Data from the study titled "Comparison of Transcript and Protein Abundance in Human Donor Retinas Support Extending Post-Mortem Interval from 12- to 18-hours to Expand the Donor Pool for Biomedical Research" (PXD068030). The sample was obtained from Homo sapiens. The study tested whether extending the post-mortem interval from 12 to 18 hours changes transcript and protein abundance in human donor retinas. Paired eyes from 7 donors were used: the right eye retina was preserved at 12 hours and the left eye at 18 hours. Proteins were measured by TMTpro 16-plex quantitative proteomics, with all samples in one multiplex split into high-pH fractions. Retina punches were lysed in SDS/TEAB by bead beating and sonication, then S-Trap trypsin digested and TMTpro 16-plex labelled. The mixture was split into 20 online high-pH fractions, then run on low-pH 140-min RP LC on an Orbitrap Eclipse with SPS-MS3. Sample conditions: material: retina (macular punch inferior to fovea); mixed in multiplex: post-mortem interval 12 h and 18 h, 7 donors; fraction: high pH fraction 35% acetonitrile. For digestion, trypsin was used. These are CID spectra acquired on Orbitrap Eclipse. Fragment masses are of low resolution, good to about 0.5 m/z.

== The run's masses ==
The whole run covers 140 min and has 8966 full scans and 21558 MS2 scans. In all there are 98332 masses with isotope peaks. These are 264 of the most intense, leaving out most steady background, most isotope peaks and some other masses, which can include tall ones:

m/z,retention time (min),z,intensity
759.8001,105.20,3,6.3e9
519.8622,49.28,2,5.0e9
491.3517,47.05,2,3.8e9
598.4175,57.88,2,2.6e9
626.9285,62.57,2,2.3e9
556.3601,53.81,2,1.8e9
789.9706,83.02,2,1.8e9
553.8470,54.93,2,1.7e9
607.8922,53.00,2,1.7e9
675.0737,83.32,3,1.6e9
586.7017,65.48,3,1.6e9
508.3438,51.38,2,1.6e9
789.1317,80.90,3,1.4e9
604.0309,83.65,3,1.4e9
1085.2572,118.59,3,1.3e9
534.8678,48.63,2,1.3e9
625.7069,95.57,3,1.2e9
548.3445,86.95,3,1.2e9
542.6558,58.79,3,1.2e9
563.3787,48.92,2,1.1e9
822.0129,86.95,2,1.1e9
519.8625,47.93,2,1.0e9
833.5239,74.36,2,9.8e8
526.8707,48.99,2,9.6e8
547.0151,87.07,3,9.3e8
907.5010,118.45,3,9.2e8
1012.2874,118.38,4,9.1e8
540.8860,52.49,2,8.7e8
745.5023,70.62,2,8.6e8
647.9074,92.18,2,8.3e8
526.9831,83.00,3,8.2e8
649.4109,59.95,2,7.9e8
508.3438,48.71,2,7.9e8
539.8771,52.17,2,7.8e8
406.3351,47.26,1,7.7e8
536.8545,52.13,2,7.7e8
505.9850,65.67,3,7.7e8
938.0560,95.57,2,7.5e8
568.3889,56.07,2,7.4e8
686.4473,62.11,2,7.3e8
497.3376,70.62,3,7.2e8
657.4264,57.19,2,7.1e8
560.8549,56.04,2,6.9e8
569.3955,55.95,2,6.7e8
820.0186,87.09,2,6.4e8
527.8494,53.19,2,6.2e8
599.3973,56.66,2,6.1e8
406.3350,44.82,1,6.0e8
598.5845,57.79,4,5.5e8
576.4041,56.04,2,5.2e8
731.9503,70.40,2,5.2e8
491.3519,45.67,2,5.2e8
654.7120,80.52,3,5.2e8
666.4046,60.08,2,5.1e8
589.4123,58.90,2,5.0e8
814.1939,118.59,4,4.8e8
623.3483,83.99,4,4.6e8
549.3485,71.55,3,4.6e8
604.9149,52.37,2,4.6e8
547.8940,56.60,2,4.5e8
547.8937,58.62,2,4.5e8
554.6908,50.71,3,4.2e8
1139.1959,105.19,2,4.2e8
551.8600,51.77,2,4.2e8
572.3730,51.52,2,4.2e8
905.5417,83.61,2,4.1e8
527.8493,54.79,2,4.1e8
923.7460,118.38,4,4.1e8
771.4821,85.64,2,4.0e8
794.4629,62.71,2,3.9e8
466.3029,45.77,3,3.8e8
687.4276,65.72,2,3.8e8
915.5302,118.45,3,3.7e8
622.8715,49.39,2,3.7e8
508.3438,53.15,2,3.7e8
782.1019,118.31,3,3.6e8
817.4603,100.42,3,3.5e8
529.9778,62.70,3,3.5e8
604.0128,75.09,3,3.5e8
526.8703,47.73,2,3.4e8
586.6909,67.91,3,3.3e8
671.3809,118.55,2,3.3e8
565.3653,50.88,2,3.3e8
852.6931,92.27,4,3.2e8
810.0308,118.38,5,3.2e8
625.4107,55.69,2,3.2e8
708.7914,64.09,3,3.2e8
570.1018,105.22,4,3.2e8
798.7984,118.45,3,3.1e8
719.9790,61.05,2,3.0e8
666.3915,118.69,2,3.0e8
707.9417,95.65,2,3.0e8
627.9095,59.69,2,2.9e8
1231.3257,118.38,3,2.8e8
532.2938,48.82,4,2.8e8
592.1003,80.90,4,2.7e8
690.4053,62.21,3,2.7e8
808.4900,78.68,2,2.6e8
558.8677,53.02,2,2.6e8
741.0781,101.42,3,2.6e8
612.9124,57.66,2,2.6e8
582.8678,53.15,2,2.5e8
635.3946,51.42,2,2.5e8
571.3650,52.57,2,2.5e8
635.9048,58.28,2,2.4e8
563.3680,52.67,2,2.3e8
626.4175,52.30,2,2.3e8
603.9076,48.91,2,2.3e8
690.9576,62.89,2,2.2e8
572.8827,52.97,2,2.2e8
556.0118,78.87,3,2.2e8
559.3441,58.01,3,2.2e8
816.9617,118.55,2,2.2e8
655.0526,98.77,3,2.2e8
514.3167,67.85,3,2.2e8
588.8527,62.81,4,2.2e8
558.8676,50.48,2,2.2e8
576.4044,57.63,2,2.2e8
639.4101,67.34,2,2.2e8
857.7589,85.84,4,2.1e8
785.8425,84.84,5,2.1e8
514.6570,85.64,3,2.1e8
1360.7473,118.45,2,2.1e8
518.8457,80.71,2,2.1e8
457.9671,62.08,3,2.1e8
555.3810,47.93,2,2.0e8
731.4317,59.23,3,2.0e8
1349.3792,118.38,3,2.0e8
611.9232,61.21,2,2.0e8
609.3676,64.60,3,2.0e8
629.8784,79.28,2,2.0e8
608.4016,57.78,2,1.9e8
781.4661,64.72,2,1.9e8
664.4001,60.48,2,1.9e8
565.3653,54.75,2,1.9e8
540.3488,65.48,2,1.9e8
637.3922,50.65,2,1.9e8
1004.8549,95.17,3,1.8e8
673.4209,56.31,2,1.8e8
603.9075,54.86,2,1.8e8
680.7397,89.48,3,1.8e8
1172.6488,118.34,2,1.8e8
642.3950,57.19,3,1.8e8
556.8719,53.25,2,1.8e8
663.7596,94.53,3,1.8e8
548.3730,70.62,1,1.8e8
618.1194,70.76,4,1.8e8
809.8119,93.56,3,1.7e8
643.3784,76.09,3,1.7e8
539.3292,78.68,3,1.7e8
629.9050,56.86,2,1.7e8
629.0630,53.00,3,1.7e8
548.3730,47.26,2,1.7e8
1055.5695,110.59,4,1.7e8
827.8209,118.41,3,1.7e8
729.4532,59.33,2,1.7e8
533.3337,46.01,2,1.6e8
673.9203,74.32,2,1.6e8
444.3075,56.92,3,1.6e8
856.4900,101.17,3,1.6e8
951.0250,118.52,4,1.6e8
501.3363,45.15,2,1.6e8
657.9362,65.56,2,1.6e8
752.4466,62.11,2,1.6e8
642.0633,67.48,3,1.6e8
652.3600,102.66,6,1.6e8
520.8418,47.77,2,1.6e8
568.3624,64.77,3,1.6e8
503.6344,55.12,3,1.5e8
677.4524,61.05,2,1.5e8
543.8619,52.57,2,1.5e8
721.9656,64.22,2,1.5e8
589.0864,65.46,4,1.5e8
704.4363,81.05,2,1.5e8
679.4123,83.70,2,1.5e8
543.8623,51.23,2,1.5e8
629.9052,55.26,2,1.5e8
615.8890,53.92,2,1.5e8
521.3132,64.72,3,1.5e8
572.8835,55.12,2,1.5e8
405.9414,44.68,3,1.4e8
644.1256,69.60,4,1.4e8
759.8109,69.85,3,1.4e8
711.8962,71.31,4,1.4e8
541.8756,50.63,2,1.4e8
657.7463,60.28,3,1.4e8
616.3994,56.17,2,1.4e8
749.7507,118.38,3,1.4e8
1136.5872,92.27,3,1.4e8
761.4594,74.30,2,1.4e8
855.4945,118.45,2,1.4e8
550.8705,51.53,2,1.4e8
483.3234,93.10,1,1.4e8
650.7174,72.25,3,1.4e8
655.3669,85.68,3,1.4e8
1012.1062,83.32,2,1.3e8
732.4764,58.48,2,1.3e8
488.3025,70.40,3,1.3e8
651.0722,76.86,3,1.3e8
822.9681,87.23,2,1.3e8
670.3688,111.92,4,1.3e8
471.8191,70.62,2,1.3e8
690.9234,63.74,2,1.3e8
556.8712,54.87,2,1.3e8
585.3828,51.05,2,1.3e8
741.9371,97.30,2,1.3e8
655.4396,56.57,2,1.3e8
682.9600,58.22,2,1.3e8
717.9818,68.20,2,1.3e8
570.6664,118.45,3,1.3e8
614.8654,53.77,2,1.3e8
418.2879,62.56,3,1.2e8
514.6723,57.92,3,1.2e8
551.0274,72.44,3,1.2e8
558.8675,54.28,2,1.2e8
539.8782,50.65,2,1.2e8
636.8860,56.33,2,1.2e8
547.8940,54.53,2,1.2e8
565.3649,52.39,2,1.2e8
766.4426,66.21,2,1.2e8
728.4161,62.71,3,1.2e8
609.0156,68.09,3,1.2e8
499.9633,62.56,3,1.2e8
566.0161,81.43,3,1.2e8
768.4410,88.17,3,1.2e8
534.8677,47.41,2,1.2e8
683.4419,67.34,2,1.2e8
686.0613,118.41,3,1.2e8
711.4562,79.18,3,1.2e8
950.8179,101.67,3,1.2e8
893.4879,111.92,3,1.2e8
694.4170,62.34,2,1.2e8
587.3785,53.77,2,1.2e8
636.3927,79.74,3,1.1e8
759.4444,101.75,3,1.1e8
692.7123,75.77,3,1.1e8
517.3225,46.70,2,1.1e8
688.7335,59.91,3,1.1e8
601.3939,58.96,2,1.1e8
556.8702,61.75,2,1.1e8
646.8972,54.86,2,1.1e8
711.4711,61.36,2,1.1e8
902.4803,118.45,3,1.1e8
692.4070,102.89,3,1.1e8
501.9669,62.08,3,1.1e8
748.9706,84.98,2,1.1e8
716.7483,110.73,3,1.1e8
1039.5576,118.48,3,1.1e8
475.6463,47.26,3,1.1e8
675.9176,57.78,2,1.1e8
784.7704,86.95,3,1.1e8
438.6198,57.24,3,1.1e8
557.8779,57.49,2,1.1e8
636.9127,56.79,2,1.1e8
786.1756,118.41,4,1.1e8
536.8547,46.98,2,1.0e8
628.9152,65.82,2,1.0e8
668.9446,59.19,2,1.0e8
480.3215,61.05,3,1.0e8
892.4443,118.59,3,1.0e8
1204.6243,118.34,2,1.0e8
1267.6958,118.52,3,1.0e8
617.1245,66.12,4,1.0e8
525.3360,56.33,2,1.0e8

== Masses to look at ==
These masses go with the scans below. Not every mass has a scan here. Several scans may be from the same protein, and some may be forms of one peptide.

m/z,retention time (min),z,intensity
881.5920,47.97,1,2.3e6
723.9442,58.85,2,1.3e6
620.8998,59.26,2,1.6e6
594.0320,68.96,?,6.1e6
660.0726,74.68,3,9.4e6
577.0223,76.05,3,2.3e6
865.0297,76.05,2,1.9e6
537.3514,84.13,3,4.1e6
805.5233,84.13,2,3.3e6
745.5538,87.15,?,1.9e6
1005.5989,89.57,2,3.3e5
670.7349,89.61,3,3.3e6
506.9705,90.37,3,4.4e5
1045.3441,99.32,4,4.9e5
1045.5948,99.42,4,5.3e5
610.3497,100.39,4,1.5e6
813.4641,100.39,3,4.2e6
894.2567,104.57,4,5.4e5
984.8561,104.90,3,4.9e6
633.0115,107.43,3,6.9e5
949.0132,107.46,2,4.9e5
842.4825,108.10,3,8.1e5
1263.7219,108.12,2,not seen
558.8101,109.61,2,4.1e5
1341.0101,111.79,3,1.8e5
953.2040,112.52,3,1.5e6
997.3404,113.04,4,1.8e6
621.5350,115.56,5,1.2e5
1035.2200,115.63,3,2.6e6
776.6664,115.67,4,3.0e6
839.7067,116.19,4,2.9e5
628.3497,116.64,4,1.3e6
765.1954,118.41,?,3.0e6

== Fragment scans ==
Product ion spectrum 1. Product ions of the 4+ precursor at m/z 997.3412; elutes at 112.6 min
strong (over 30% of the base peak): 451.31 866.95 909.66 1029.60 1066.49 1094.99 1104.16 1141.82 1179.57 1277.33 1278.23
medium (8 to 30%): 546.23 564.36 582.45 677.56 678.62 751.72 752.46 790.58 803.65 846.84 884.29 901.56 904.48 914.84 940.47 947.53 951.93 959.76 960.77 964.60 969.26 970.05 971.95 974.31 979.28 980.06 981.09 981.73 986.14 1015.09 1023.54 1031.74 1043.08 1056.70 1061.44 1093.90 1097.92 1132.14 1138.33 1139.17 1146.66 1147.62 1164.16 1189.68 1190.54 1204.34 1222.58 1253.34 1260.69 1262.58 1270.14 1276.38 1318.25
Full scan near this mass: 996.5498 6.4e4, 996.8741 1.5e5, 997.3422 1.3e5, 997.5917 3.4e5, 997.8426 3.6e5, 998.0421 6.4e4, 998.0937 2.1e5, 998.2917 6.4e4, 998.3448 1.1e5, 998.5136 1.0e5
Best candidate: (tmtpro)-LQLLEPFDK(tmtpro)WDGK(tmtpro)DLEDLQILIK(tmtpro) [almost certain]
Fragment ions:
- 1141.82: b21+++
- 866.95: b14+++
- 1179.57: b22+++
- 909.66: y15+++
- 451.31: y1
- 1029.60: y18+++
- 901.56: b5
- 677.56: y3
- 564.36: y2
- 790.58: y4
- 1031.74: y6
- 1260.69: b8
- 678.62: y3 13C
- 752.46: y10++
- 1146.66: y7

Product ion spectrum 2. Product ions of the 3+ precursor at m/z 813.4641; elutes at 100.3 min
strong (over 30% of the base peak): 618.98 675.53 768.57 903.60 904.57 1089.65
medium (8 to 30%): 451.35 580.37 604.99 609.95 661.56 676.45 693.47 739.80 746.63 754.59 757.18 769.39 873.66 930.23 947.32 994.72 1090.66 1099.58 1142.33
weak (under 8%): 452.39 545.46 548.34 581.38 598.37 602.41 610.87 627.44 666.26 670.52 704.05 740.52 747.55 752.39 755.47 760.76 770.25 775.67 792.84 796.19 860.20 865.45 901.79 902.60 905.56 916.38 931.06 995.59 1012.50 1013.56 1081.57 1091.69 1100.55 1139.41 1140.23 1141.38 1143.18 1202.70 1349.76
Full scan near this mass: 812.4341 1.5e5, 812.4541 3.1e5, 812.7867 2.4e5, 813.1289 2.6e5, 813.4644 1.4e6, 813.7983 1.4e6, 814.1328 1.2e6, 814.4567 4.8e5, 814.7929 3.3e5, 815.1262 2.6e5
Best candidate: (tmtpro)-GNEFLFSHLWPLIEK(tmtpro) [almost certain]
Fragment ions:
- 768.57: b10++
- 675.53: b9++
- 903.60: y5
- 618.98: b8++
- 904.57: y5 13C
- 1089.65: y6
- 609.95: b8-H2O++
- 580.37: y2
- 1090.66: y6 13C
- 873.66: b12++
- 930.23: b13++
- 451.35: y1
- 661.56: y8-H2O++
- 994.72: b14++
- 693.47: y3
- 1099.58: b7
- 545.46: y6++
- 1012.50: b6
- 1202.70: y7
- 865.45: b5
- 1100.55: b7 13C
- 1081.57: b7-H2O
- 752.39: b4
- 581.38: y2 13C
- 1349.76: b9
- 670.52: y8++
- 1013.56: b6 13C

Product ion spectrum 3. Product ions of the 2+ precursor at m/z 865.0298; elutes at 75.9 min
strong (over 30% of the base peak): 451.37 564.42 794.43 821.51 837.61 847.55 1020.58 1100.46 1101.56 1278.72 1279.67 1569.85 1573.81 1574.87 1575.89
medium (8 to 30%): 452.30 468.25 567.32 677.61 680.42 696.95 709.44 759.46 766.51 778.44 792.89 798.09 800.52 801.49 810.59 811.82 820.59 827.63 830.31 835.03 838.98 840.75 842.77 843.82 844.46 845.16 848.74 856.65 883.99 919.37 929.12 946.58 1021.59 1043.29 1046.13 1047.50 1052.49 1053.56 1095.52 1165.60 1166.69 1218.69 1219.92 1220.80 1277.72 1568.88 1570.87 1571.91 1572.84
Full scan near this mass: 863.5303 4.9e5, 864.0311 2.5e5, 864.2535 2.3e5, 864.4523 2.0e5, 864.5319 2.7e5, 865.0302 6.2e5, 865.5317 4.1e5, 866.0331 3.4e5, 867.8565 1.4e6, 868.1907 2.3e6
Best candidate: (tmtpro)-FGSITNQLLK(tmtpro) [almost certain]
Fragment ions:
- 451.37: y1
- 1278.72: b9
- 1279.67: b9 13C
- 1020.58: y6
- 564.42: y2
- 1052.49: b7
- 810.59: b5
- 452.30: b1
- 1165.60: b8
- 1220.80: y8
- 567.32: y7++
- 1021.59: y6 13C
- 1277.72: y9
- 677.61: y3
- 1053.56: b7 13C
- 709.44: b4

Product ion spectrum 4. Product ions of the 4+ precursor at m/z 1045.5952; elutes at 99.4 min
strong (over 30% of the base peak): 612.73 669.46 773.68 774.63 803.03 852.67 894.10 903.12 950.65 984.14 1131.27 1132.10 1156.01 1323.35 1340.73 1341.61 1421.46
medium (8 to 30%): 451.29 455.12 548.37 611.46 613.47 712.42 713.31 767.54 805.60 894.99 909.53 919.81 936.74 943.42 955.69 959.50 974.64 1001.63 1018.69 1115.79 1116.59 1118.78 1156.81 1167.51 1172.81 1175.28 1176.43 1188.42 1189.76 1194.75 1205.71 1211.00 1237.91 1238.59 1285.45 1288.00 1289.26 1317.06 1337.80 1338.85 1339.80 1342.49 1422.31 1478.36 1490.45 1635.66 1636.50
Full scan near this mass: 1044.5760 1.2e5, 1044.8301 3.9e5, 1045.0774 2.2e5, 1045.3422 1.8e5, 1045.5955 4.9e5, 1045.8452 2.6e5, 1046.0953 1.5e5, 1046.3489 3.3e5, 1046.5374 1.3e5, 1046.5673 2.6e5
Best candidate: (tmtpro)-K(tmtpro)GN(deam)SLDIPVAVTIFFGANDSALK(tmtpro)DENPK(tmtpro) at M+1 [highly likely]
Fragment ions:
- 669.46: b7++
- 984.14: y13++
- 1131.27: y15++
- 1421.46: y21++
- 852.67: b11++
- 612.73: b6++
- 903.12: b12++
- 803.03: b10++
- 1323.35: y19++
- 955.69: y12++
- 1337.80: b7
- 1635.66: y25++
- 548.37: y2
- 805.60: y9++
- 1238.59: y17++
- 1285.45: b19++
- 767.54: b9++
- 959.50: b13++
- 1288.00: y18++
- 451.29: y1
- 909.53: b3

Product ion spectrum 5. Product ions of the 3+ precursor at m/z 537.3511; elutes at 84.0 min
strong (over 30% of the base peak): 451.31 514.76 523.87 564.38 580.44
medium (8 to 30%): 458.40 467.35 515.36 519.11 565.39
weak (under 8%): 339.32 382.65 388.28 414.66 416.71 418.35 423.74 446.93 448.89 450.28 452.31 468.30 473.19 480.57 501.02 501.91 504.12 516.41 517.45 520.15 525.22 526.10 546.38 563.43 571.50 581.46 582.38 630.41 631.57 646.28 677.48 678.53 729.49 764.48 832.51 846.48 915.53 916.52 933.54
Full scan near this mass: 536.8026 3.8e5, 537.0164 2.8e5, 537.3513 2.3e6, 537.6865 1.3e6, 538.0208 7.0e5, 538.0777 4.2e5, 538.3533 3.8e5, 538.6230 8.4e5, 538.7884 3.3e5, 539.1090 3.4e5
Best candidate: (tmtpro)-IVESLSLLK(tmtpro) [almost certain]
Fragment ions:
- 580.44: b8++
- 514.76: b7-H2O++
- 451.31: y1
- 564.38: y2
- 523.87: b7++
- 467.35: b6++
- 458.40: b6-H2O++
- 565.39: y2 13C
- 452.31: y1 13C
- 915.53: b6-H2O
- 423.74: b5++
- 571.50: b8-H2O++
- 677.48: y3
- 916.52: b6-H2O 13C
- 678.53: y3 13C

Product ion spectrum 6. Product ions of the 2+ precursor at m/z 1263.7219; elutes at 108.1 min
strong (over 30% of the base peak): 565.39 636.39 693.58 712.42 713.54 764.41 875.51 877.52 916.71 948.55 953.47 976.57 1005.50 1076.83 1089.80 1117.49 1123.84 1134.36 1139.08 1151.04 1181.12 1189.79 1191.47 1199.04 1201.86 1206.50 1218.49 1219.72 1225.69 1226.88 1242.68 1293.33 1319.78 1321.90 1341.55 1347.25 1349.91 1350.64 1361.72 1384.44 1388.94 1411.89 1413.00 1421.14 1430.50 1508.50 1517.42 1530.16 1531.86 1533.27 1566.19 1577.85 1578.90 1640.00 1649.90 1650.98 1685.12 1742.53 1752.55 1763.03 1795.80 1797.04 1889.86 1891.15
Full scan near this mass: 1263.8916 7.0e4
Best candidate: (tmtpro)-LFAGALAGTTAASLTYPLDLVR at M+1 [almost certain]
Fragment ions:
- 712.42: y6
- 948.55: b7
- 877.52: b6
- 1578.90: y15 13C
- 1577.85: y15
- 764.41: b5
- 713.54: y6 13C
- 636.39: b3
- 565.39: b2
- 875.51: y7
- 976.57: y8
- 1531.86: b14-H2O
- 1005.50: b8

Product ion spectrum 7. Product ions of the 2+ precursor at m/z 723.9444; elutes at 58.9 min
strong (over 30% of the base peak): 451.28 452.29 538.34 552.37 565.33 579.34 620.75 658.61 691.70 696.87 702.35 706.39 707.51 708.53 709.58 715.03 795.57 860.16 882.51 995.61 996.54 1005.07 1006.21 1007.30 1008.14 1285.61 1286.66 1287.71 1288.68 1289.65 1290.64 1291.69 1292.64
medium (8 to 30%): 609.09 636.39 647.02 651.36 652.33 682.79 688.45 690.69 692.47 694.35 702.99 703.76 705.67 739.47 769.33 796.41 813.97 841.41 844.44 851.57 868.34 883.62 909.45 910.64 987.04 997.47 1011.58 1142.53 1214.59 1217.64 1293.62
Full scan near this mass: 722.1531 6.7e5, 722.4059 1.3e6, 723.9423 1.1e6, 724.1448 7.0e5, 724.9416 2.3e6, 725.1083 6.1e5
Best candidate: (tmtpro)-FISSGLSK(tmtpro) [almost certain]
Fragment ions:
- 451.28: y1
- 882.51: y6
- 715.03: precursor-H2O++
- 995.61: y7
- 565.33: b2
- 708.53: y4
- 795.57: y5
- 538.34: y2
- 909.45: b6
- 652.33: b3
- 739.47: b4
- 883.62: y6 13C
- 651.36: y3
- 910.64: b6 13C

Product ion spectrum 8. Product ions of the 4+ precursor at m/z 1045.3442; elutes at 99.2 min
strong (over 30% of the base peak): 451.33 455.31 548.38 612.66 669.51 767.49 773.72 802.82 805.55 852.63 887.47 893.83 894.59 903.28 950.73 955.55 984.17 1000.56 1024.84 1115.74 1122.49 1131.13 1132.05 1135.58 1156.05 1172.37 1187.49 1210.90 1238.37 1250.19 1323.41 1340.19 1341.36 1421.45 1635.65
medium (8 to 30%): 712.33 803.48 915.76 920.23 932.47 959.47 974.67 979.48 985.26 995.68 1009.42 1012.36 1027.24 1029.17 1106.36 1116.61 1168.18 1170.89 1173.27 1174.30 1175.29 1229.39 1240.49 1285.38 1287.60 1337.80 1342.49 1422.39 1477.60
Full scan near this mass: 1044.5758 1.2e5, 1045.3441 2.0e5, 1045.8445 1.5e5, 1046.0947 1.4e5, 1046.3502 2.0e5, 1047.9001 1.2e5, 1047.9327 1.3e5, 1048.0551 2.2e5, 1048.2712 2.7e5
Best candidate: (tmtpro)-K(tmtpro)GN(deam)SLDIPVAVTIFFGANDSALK(tmtpro)DENPK(tmtpro) [highly likely]
Fragment ions:
- 1421.45: y21++
- 1131.13: y15++
- 852.63: b11++
- 984.17: y13++
- 669.51: b7++
- 805.55: y9++
- 455.31: b3++
- 1238.37: y17++
- 767.49: b9++
- 1635.65: y25++
- 548.38: y2
- 1187.49: y16++
- 955.55: y12++
- 1135.58: b16++
- 903.28: b12++
- 1323.41: y19++
- 451.33: y1
- 1337.80: b7
- 1285.38: b19++
- 1287.60: y18++
- 920.23: y11++
- 915.76: y20+++
- 1477.60: y22++
- 1170.89: b17++
- 803.48: b10++
- 979.48: b4-NH3
- 1229.39: y17-H2O++
- 959.47: b13++

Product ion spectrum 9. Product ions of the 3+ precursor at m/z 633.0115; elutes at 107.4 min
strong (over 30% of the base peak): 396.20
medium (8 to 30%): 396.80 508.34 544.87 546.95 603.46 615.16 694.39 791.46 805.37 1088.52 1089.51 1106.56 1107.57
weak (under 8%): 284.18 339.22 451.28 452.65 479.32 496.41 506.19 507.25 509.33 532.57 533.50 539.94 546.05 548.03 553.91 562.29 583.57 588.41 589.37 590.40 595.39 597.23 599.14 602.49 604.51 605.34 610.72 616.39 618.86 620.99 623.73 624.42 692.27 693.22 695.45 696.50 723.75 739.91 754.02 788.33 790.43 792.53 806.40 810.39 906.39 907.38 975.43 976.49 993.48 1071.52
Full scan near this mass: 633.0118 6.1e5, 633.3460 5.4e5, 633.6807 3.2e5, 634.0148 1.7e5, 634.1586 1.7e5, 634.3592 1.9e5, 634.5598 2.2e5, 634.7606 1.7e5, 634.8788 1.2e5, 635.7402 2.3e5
Best candidate: NYLDWLTSIPWGK(tmtpro) [almost certain]
Fragment ions:
- 396.20: y4++
- 546.95: y7++
- 791.46: y4
- 1106.56: b9
- 508.34: y2
- 1088.52: b9-H2O
- 544.87: b9-H2O++
- 805.37: b6
- 603.46: y8++
- 1089.51: b9-H2O 13C
- 1107.57: b9 13C
- 694.39: y3
- 451.28: y1
- 792.53: y4 13C
- 496.41: y6++
- 696.50: y9++
- 975.43: b8-H2O
- 692.27: b5
- 806.40: b6 13C
- 906.39: b7
- 993.48: b8
- 754.02: y10++
- 509.33: y2 13C
- 506.19: b4
- 976.49: b8-H2O 13C
- 693.22: b5 13C
- 907.38: b7 13C

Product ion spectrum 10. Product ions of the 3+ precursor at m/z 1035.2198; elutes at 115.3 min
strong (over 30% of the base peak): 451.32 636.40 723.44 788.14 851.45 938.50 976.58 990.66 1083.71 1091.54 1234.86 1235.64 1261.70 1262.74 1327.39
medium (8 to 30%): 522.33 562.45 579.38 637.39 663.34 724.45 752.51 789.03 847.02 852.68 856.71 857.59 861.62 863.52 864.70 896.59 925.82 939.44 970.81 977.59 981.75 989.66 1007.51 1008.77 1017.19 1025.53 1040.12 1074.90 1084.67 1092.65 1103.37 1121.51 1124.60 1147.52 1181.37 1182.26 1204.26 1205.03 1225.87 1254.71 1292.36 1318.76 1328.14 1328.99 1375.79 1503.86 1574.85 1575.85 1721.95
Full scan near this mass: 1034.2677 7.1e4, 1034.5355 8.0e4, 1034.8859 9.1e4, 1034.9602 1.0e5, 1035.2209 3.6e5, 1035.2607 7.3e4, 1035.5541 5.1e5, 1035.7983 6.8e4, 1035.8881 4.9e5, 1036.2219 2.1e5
Best candidate: (tmtpro)-SAVTSLLDGLNQAFEEVSSQSGGAK(tmtpro) [almost certain]
Fragment ions:
- 1234.86: b21++
- 723.44: y5
- 1261.70: b10
- 788.14: b13++
- 451.32: y1
- 636.40: y4
- 1327.39: b24++
- 976.58: b7
- 1262.74: b10 13C
- 938.50: y7
- 1083.71: b18++
- 990.66: b16++
- 1091.54: b8
- 851.45: y6
- 724.45: y5 13C
- 579.38: y3
- 1124.60: y9
- 1025.53: y8
- 1007.51: y8-H2O or y17++
- 1575.85: b13 13C
- 1574.85: b13
- 752.51: b12++
- 977.59: b7 13C
- 861.62: b14++
- 863.52: b6
- 522.33: y2
- 1040.12: b17++
- 1503.86: b12
- 1375.79: b11
- 1721.95: b14
- 637.39: y4 13C
- 1121.51: y19++
- 1092.65: b8 13C
- 939.44: y7 13C
- 663.34: b4
- 864.70: b6 13C

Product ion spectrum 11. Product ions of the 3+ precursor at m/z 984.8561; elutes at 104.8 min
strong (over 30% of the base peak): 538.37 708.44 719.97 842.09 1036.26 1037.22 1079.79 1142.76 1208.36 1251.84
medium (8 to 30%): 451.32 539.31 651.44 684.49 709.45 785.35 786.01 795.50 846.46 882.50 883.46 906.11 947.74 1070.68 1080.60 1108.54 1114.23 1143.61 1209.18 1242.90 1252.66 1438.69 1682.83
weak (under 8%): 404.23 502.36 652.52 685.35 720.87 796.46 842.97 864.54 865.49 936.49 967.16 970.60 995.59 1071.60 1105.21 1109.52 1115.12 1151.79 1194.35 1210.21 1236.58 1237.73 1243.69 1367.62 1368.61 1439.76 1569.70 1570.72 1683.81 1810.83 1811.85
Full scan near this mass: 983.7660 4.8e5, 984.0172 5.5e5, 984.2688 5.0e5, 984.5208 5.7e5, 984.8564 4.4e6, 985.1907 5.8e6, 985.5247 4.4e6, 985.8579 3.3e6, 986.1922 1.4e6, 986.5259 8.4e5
Relative to scan 7, this peptide measures about 1505.67 Da heavier. The peaks in common include that scan's y1, y2, y3, y4, y5, y6 and y7.
Best candidate: (tmtpro)-VAM(ox)QDATAQMAMLQFISSGLSK(tmtpro) [almost certain]
Fragment ions:
- 1036.26: b16++
- 1208.36: b20++
- 719.97: b11++
- 538.37: y2
- 1079.79: b17++
- 1142.76: y8
- 708.44: y4
- 1251.84: b21++
- 842.09: b13++
- 451.32: y1
- 882.50: y6
- 684.49: b10++
- 795.50: y5
- 785.35: b12++
- 651.44: y3
- 1070.68: b17-H2O++
- 1242.90: b21-H2O++
- 1143.61: y8 13C
- 906.11: b14++
- 1682.83: b13
- 883.46: y6 13C
- 709.45: y4 13C
- 1438.69: b11
- 1114.23: b18-H2O++
- 539.31: y2 13C
- 1108.54: b8
- 1569.70: b12
- 1236.58: b9
- 1683.81: b13 13C
- 995.59: y7
- 1367.62: b10
- 796.46: y5 13C
- 1570.72: b12 13C
- 1237.73: b9 13C
- 1439.76: b11 13C
- 864.54: y6-H2O
- 1151.79: b19++
- 1109.52: b8 13C
- 1368.61: b10 13C
- 1810.83: b14
- 936.49: b6
- 1811.85: b14 13C
- 970.60: b15-H2O++
- 404.23: b1
- 652.52: y3 13C

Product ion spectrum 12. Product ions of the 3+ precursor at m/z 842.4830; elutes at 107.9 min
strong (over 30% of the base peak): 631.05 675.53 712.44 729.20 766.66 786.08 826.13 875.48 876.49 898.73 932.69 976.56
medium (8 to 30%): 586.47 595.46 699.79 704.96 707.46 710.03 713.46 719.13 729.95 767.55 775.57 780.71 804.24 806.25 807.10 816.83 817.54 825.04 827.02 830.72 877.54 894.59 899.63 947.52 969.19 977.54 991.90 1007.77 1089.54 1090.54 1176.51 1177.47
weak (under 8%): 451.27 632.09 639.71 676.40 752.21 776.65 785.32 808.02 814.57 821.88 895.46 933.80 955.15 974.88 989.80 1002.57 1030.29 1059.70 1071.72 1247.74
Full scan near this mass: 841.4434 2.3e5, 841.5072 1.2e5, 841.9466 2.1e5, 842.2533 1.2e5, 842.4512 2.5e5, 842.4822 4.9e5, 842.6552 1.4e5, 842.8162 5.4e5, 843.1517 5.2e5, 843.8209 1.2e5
Best candidate: (tmtpro)-LFAGALAGTTAASLTYPLDLVR [highly likely]
Fragment ions:
- 898.73: b16-H2O++
- 826.13: b15++
- 766.66: b14-H2O++
- 875.48: y7
- 712.44: y6
- 631.05: b11-H2O++
- 675.53: b12++
- 976.56: y8
- 876.49: y7 13C
- 977.54: y8 13C
- 1176.51: y10 or b21++
- 710.03: b13-H2O++
- 713.46: y6 13C
- 719.13: b13++
- 825.04: y16++
- 1089.54: y9
- 775.57: b14++
- 1090.54: y9 13C
- 1247.74: y11

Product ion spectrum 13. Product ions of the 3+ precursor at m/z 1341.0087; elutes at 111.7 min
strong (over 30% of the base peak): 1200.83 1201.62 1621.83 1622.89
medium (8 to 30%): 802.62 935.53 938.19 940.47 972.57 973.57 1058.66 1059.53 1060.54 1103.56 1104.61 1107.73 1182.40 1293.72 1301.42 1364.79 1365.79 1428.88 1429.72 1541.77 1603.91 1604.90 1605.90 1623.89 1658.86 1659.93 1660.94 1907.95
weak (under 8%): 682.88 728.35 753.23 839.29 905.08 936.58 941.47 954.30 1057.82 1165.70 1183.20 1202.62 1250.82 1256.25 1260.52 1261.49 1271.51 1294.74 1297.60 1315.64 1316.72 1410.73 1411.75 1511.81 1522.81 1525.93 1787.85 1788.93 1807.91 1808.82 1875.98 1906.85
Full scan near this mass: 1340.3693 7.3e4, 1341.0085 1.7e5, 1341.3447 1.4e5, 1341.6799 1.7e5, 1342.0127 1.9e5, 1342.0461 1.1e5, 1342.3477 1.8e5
Best candidate: (tmtpro)-ANYLSQALQAGTVWVN(deam)C(cam)YDVFGAQSPFGGYK(tmtpro) [about even] / (tmtpro)-ANYLSQALQAGTVWVNC(cam)YDVFGAQ(deam)SPFGGYK(tmtpro) [less likely]
Positional isomers that this scan does not fully resolve.
Fragment ions (best match):
- 1200.83: y18++
- 1622.89: b13 13C
- 1621.83: b13
- 1059.53: y7
- 1603.91: b13-H2O
- 1659.93: y13-NH3
- 1107.73: y17++
- 1658.86: y13-H2O
- 1428.88: y23++
- 1293.72: b9
- 972.57: y6
- 1364.79: b10 or y22++
- 973.57: y6 13C
- 1060.54: y7 13C
- 1660.94: y13-NH3 13C
- 1297.60: y10-H2O
- 1315.64: y10
- 1316.72: y10 13C
- 1511.81: y25-H2O++
- 1807.91: b14
- 1294.74: b9 13C
- 1522.81: b12
- 728.35: y4
- 1165.70: b8
- 1808.82: b14 13C

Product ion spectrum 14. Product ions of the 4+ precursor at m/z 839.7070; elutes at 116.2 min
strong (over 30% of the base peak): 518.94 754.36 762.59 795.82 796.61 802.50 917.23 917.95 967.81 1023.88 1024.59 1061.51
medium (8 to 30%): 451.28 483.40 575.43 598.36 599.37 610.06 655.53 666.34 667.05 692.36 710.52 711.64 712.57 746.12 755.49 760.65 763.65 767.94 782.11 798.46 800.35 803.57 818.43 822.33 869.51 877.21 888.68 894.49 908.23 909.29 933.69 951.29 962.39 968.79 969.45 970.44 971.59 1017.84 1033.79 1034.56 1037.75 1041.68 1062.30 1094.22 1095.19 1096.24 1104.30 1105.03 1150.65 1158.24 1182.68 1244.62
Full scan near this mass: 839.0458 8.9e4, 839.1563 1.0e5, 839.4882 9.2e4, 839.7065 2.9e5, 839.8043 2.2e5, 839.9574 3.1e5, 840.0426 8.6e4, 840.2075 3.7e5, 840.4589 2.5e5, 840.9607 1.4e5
Best candidate: (tmtpro)-ALALEYALC(cam)LTGDGLAHLQATDPQQLLR [almost certain]
Fragment ions:
- 917.23: y17++
- 762.59: b11++
- 967.81: y18++
- 1023.88: y19++
- 754.36: y6
- 518.94: b7++
- 802.50: b5 or y14++
- 888.68: y16++
- 655.53: b4-H2O or b9++
- 710.52: y12++
- 1104.30: y20++
- 933.69: b15++
- 869.51: y7
- 746.12: y13++
- 1094.22: b18++
- 1037.75: b17++
- 1158.24: b19++
- 970.44: y8
- 755.49: y6 13C
- 877.21: b14++
- 1041.68: y9

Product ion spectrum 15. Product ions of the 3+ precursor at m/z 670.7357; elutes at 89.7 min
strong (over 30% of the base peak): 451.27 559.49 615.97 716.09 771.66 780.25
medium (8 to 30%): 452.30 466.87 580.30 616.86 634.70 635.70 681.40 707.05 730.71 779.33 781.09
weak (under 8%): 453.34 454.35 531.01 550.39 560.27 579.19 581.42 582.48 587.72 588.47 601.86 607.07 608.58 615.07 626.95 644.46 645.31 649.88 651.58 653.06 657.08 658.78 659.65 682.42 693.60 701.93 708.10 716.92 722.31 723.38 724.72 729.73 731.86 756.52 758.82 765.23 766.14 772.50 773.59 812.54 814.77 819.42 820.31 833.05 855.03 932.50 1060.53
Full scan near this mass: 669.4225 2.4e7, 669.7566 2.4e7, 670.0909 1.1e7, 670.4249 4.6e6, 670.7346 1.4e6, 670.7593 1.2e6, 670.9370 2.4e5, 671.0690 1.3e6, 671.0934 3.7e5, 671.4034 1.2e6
Best candidate: (tmtpro)-SWQILQGLVTEK(tmtpro) [almost certain]
Fragment ions:
- 615.97: b8++
- 780.25: y4 or b11++
- 451.27: y1
- 771.66: b11-H2O++
- 559.49: b7++
- 716.09: b10++
- 681.40: y3
- 580.30: y2
- 452.30: y1 13C
- 707.05: b10-H2O++
- 466.87: y6-H2O++ or b5++
- 682.42: y3 13C
- 581.42: y2 13C
- 819.42: b4
- 1060.53: b6

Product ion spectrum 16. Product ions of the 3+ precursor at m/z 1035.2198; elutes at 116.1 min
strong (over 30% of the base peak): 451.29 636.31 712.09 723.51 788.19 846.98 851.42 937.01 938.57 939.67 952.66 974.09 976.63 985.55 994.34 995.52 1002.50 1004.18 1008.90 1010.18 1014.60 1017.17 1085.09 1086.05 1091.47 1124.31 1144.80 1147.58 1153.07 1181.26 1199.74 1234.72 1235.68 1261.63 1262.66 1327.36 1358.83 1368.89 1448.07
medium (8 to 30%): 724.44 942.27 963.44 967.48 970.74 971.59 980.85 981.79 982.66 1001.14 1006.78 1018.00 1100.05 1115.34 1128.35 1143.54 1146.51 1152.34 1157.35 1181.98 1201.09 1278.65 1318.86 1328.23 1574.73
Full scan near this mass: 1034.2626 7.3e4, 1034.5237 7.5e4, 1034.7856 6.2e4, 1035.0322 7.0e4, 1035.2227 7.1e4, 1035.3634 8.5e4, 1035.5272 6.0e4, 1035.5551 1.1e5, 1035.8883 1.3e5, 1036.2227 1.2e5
The same precursor as scan 10. Shared peaks include that scan's b21++, b24++, y1, y4, y5, y6, y7 and y9.
Best candidate: (tmtpro)-SAVTSLLDGLNQAFEEVSSQSGGAK(tmtpro) [highly likely]
Fragment ions:
- 1234.72: b21++
- 1261.63: b10
- 723.51: y5
- 788.19: b13++
- 1091.47: b8
- 451.29: y1
- 1124.31: y9
- 938.57: y7
- 1327.36: b24++
- 636.31: y4
- 851.42: y6
- 976.63: b7
- 1262.66: b10 13C
- 724.44: y5 13C
- 1006.78: y17++
- 1574.73: b13
- 1181.98: b20-H2O++

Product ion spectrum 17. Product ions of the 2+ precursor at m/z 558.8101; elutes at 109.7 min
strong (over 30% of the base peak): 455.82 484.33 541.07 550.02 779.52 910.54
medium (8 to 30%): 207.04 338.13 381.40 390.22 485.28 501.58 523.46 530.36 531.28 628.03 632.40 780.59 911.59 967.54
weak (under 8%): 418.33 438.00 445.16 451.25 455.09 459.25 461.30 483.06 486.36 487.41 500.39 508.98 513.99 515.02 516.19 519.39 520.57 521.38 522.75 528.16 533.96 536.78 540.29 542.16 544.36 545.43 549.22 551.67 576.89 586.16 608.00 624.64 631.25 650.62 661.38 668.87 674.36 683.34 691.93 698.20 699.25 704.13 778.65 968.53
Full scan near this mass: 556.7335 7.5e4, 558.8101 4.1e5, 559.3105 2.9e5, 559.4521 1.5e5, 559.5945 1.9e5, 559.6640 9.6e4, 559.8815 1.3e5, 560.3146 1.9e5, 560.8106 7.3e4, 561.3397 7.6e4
Best candidate: (tmtpro)-LLTFMGM [almost certain]
Fragment ions:
- 779.52: b4
- 910.54: b5
- 550.02: precursor-H2O++
- 967.54: b6
- 338.13: y3
- 207.04: y2
- 780.59: b4 13C
- 632.40: b3
- 390.22: a1
- 911.59: b5 13C
- 586.16: y5
- 968.53: b6 13C
- 418.33: b1

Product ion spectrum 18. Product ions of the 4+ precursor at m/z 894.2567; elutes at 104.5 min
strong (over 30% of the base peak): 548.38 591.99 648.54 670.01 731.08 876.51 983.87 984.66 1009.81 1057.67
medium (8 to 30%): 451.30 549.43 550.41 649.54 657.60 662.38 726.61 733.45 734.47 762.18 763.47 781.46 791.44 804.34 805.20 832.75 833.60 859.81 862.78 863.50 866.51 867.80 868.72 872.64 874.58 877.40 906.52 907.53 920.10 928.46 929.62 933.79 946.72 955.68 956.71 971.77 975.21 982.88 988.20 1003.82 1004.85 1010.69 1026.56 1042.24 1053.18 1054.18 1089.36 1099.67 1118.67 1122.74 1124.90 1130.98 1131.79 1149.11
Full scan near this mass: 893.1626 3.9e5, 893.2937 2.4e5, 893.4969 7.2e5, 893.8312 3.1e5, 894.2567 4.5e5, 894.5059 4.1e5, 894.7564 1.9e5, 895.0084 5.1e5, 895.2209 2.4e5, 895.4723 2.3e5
Against scan 8, the neutral mass is about 604.35 Da lighter. Recurring here: scan 8's y1, y2, y12++ and y13++. Moved by the same mass: scan 8's b7 to 733.45 (b4 here).
Best candidate: (tmtpro)-SLDIPVAVTIFFGANDSALK(tmtpro)DENPK(tmtpro) [almost certain]
Fragment ions:
- 731.08: b11++
- 548.38: y2
- 670.01: y6++
- 983.87: y13++
- 1057.67: y14++
- 733.45: b4
- 1118.67: b19++
- 906.52: y5
- 955.68: y12++
- 791.44: y4
- 451.30: y1
- 1099.67: b8
- 549.43: y2 13C
- 662.38: y3
- 734.47: b4 13C
- 907.53: y5 13C
- 1026.56: b17++

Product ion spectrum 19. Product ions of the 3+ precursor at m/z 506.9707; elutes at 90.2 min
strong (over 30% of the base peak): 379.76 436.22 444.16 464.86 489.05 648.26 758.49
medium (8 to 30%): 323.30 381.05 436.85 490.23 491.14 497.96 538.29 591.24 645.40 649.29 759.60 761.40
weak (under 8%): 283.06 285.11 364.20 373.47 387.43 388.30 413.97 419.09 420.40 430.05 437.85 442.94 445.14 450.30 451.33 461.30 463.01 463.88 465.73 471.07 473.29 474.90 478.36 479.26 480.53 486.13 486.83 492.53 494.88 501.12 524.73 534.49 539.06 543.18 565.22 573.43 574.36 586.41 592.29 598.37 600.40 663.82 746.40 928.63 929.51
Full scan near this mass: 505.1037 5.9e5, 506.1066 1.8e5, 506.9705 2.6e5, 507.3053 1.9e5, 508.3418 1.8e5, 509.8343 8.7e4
Best candidate: (tmtpro)-IINLLGFPGDR [almost certain]
Fragment ions:
- 648.26: y6
- 436.22: b5++
- 464.86: b6++
- 379.76: b4++
- 444.16: y4
- 758.49: b4
- 649.29: y6 13C
- 538.29: b7++
- 591.24: y5
- 645.40: b3
- 381.05: y7++
- 761.40: y7
- 759.60: b4 13C
- 323.30: b3++
- 928.63: b6
- 494.88: y9++
- 445.14: y4 13C
- 592.29: y5 13C
- 929.51: b6 13C

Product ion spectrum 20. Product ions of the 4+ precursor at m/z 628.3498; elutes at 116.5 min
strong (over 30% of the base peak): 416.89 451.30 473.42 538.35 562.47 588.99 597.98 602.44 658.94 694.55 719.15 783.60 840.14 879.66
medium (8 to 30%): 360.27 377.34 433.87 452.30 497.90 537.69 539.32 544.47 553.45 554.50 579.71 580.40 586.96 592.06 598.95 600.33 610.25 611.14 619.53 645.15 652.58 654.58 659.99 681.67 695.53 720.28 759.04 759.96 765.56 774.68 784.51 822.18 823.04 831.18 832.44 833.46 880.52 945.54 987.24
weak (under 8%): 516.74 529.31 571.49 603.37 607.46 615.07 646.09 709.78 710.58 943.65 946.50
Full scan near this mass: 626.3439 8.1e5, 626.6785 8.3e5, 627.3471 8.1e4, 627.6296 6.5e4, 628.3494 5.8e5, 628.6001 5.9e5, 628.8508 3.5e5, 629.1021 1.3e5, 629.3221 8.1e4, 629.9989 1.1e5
Best candidate: (tmtpro)-WNNLLEEIAEQLQSSK(tmtpro) [almost certain]
Fragment ions:
- 658.94: b8++
- 694.55: b9++
- 597.98: y8++
- 783.60: y11++
- 719.15: y10++
- 451.30: y1
- 538.35: y2
- 562.47: y7++
- 840.14: y12++
- 879.66: b12++
- 832.44: b4
- 759.04: b10++
- 654.58: y9++
- 823.04: b11++
- 945.54: b5
- 377.34: y4++
- 433.87: y5++
- 987.24: b14++
- 497.90: y6++
- 833.46: b4 13C
- 452.30: y1 13C
- 539.32: y2 13C
- 946.50: b5 13C
- 607.46: y3-H2O
- 709.78: y10-H2O++
- 943.65: b13++

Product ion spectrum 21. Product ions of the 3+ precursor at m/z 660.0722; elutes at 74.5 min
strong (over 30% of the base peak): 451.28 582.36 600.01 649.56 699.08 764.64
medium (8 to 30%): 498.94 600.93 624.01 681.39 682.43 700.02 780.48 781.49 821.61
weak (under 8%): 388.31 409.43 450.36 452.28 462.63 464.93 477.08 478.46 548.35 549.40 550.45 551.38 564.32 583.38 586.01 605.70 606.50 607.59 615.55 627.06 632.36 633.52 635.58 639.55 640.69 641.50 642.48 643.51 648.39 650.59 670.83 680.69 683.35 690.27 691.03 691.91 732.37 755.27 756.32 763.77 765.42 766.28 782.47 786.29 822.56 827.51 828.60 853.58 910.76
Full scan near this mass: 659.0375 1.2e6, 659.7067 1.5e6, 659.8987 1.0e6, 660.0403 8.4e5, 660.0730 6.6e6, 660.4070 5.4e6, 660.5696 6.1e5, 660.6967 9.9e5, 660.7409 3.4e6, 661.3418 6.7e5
Best candidate: (tmtpro)-LGPALATGNVVVMK(tmtpro) [almost certain]
Fragment ions:
- 600.01: b10++
- 699.08: b12++
- 451.28: y1
- 649.56: b11++
- 582.36: y2
- 764.64: b13++
- 780.48: y4
- 681.39: y3
- 781.49: y4 13C
- 682.43: y3 13C
- 583.38: y2 13C
- 452.28: y1 13C
- 827.51: b6
- 643.51: b4
- 828.60: b6 13C

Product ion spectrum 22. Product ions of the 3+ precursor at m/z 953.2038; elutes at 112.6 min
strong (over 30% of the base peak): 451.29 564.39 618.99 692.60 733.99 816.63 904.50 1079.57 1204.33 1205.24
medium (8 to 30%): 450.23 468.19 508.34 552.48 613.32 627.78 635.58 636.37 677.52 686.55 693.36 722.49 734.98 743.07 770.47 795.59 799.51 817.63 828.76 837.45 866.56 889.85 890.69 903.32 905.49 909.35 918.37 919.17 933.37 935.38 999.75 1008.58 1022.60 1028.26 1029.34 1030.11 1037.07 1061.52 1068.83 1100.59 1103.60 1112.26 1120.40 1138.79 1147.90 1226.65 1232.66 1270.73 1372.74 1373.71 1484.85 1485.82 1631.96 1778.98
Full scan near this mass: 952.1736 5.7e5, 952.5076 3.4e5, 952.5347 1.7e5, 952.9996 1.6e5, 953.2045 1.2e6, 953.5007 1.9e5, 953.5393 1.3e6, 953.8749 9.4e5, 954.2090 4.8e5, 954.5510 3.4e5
Best candidate: (tmtpro)-GNSLDIPVAVTIFFGANDSALK(tmtpro) [almost certain]
Fragment ions:
- 733.99: b12-H2O++
- 1204.33: b21++
- 816.63: b13++
- 904.50: b6
- 451.29: y1
- 564.39: y2
- 1079.57: y8
- 1270.73: b10
- 1138.79: b20-H2O++
- 889.85: b14++
- 677.52: b11-H2O++
- 1484.85: b12
- 722.49: y4
- 918.37: b15++
- 905.49: b6 13C
- 1112.26: b19++
- 743.07: b12++
- 1147.90: b20++ or y19++
- 1373.71: y10
- 1068.83: b18++
- 837.45: y5
- 1226.65: y9
- 1022.60: y7
- 1100.59: b8
- 686.55: b11++
- 1485.82: b12 13C
- 1631.96: b13
- 1778.98: b14

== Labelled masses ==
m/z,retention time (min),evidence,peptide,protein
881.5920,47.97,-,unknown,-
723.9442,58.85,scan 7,(tmtpro)-FISSGLSK(tmtpro),ACO2
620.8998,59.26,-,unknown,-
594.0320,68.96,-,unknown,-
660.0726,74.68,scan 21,(tmtpro)-LGPALATGNVVVMK(tmtpro),ALDH2
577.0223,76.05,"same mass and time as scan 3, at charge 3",(tmtpro)-FGSITNQLLK(tmtpro),SYNE1
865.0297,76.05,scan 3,(tmtpro)-FGSITNQLLK(tmtpro),SYNE1
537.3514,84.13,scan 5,(tmtpro)-IVESLSLLK(tmtpro),OPA1
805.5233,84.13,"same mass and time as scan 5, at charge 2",(tmtpro)-IVESLSLLK(tmtpro),OPA1
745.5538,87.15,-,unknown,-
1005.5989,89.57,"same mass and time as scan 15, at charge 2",(tmtpro)-SWQILQGLVTEK(tmtpro),SYNE1
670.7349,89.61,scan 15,(tmtpro)-SWQILQGLVTEK(tmtpro),SYNE1
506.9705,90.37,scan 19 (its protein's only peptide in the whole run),(tmtpro)-IINLLGFPGDR,TTC39C (rests on one peptide)
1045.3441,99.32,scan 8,(tmtpro)-K(tmtpro)GN(deam)SLDIPVAVTIFFGANDSALK(tmtpro)DENPK(tmtpro),IAH1
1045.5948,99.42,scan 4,(tmtpro)-K(tmtpro)GN(deam)SLDIPVAVTIFFGANDSALK(tmtpro)DENPK(tmtpro) at M+1,IAH1
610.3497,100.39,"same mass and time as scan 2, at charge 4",(tmtpro)-GNEFLFSHLWPLIEK(tmtpro),IAH1
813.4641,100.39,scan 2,(tmtpro)-GNEFLFSHLWPLIEK(tmtpro),IAH1
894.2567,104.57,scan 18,(tmtpro)-SLDIPVAVTIFFGANDSALK(tmtpro)DENPK(tmtpro),IAH1
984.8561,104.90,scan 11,(tmtpro)-VAM(ox)QDATAQMAMLQFISSGLSK(tmtpro),ACO2
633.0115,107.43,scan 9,NYLDWLTSIPWGK(tmtpro),LONP1
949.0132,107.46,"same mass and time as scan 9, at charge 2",NYLDWLTSIPWGK(tmtpro),LONP1
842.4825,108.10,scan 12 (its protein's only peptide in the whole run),(tmtpro)-LFAGALAGTTAASLTYPLDLVR,SLC25A42 (rests on one peptide)
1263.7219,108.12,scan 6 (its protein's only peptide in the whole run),(tmtpro)-LFAGALAGTTAASLTYPLDLVR at M+1,SLC25A42 (rests on one peptide)
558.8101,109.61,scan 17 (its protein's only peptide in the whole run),(tmtpro)-LLTFMGM,EIF3M (rests on one peptide)
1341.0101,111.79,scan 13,(tmtpro)-ANYLSQALQAGTVWVN(deam)C(cam)YDVFGAQSPFGGYK(tmtpro) (uncertain),"ALDH2, if the peptide is right"
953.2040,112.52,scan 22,(tmtpro)-GNSLDIPVAVTIFFGANDSALK(tmtpro),IAH1
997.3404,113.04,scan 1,(tmtpro)-LQLLEPFDK(tmtpro)WDGK(tmtpro)DLEDLQILIK(tmtpro),ACO2
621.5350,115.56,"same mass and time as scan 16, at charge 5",(tmtpro)-SAVTSLLDGLNQAFEEVSSQSGGAK(tmtpro),SYNE1
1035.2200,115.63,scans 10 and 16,(tmtpro)-SAVTSLLDGLNQAFEEVSSQSGGAK(tmtpro),SYNE1
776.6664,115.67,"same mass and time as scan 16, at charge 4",(tmtpro)-SAVTSLLDGLNQAFEEVSSQSGGAK(tmtpro),SYNE1
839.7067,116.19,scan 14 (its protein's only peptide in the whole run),(tmtpro)-ALALEYALC(cam)LTGDGLAHLQATDPQQLLR,ATP13A1 (rests on one peptide)
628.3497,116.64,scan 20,(tmtpro)-WNNLLEEIAEQLQSSK(tmtpro),SYNE1
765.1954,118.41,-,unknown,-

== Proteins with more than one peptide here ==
- Scans 1, 7 and 11: 3 peptides of Aconitate hydratase, mitochondrial (ACO2, Q99798). These scans cover residues 96-117 and 565-587 of its 780 residues.
- Scans 2, 4, 8, 18 and 22: 4 peptides of Isoamyl acetate-hydrolyzing esterase 1 homolog (IAH1, Q2TAA2). These scans cover residues 72-99 and 204-218 of its 248 residues.
- Scans 3, 10, 15, 16 and 20: 4 peptides of Nesprin-1 (SYNE1, Q8NF91). These scans cover residues 6349-6373, 7002-7013, 7190-7199 and 7220-7235 of its 8797 residues.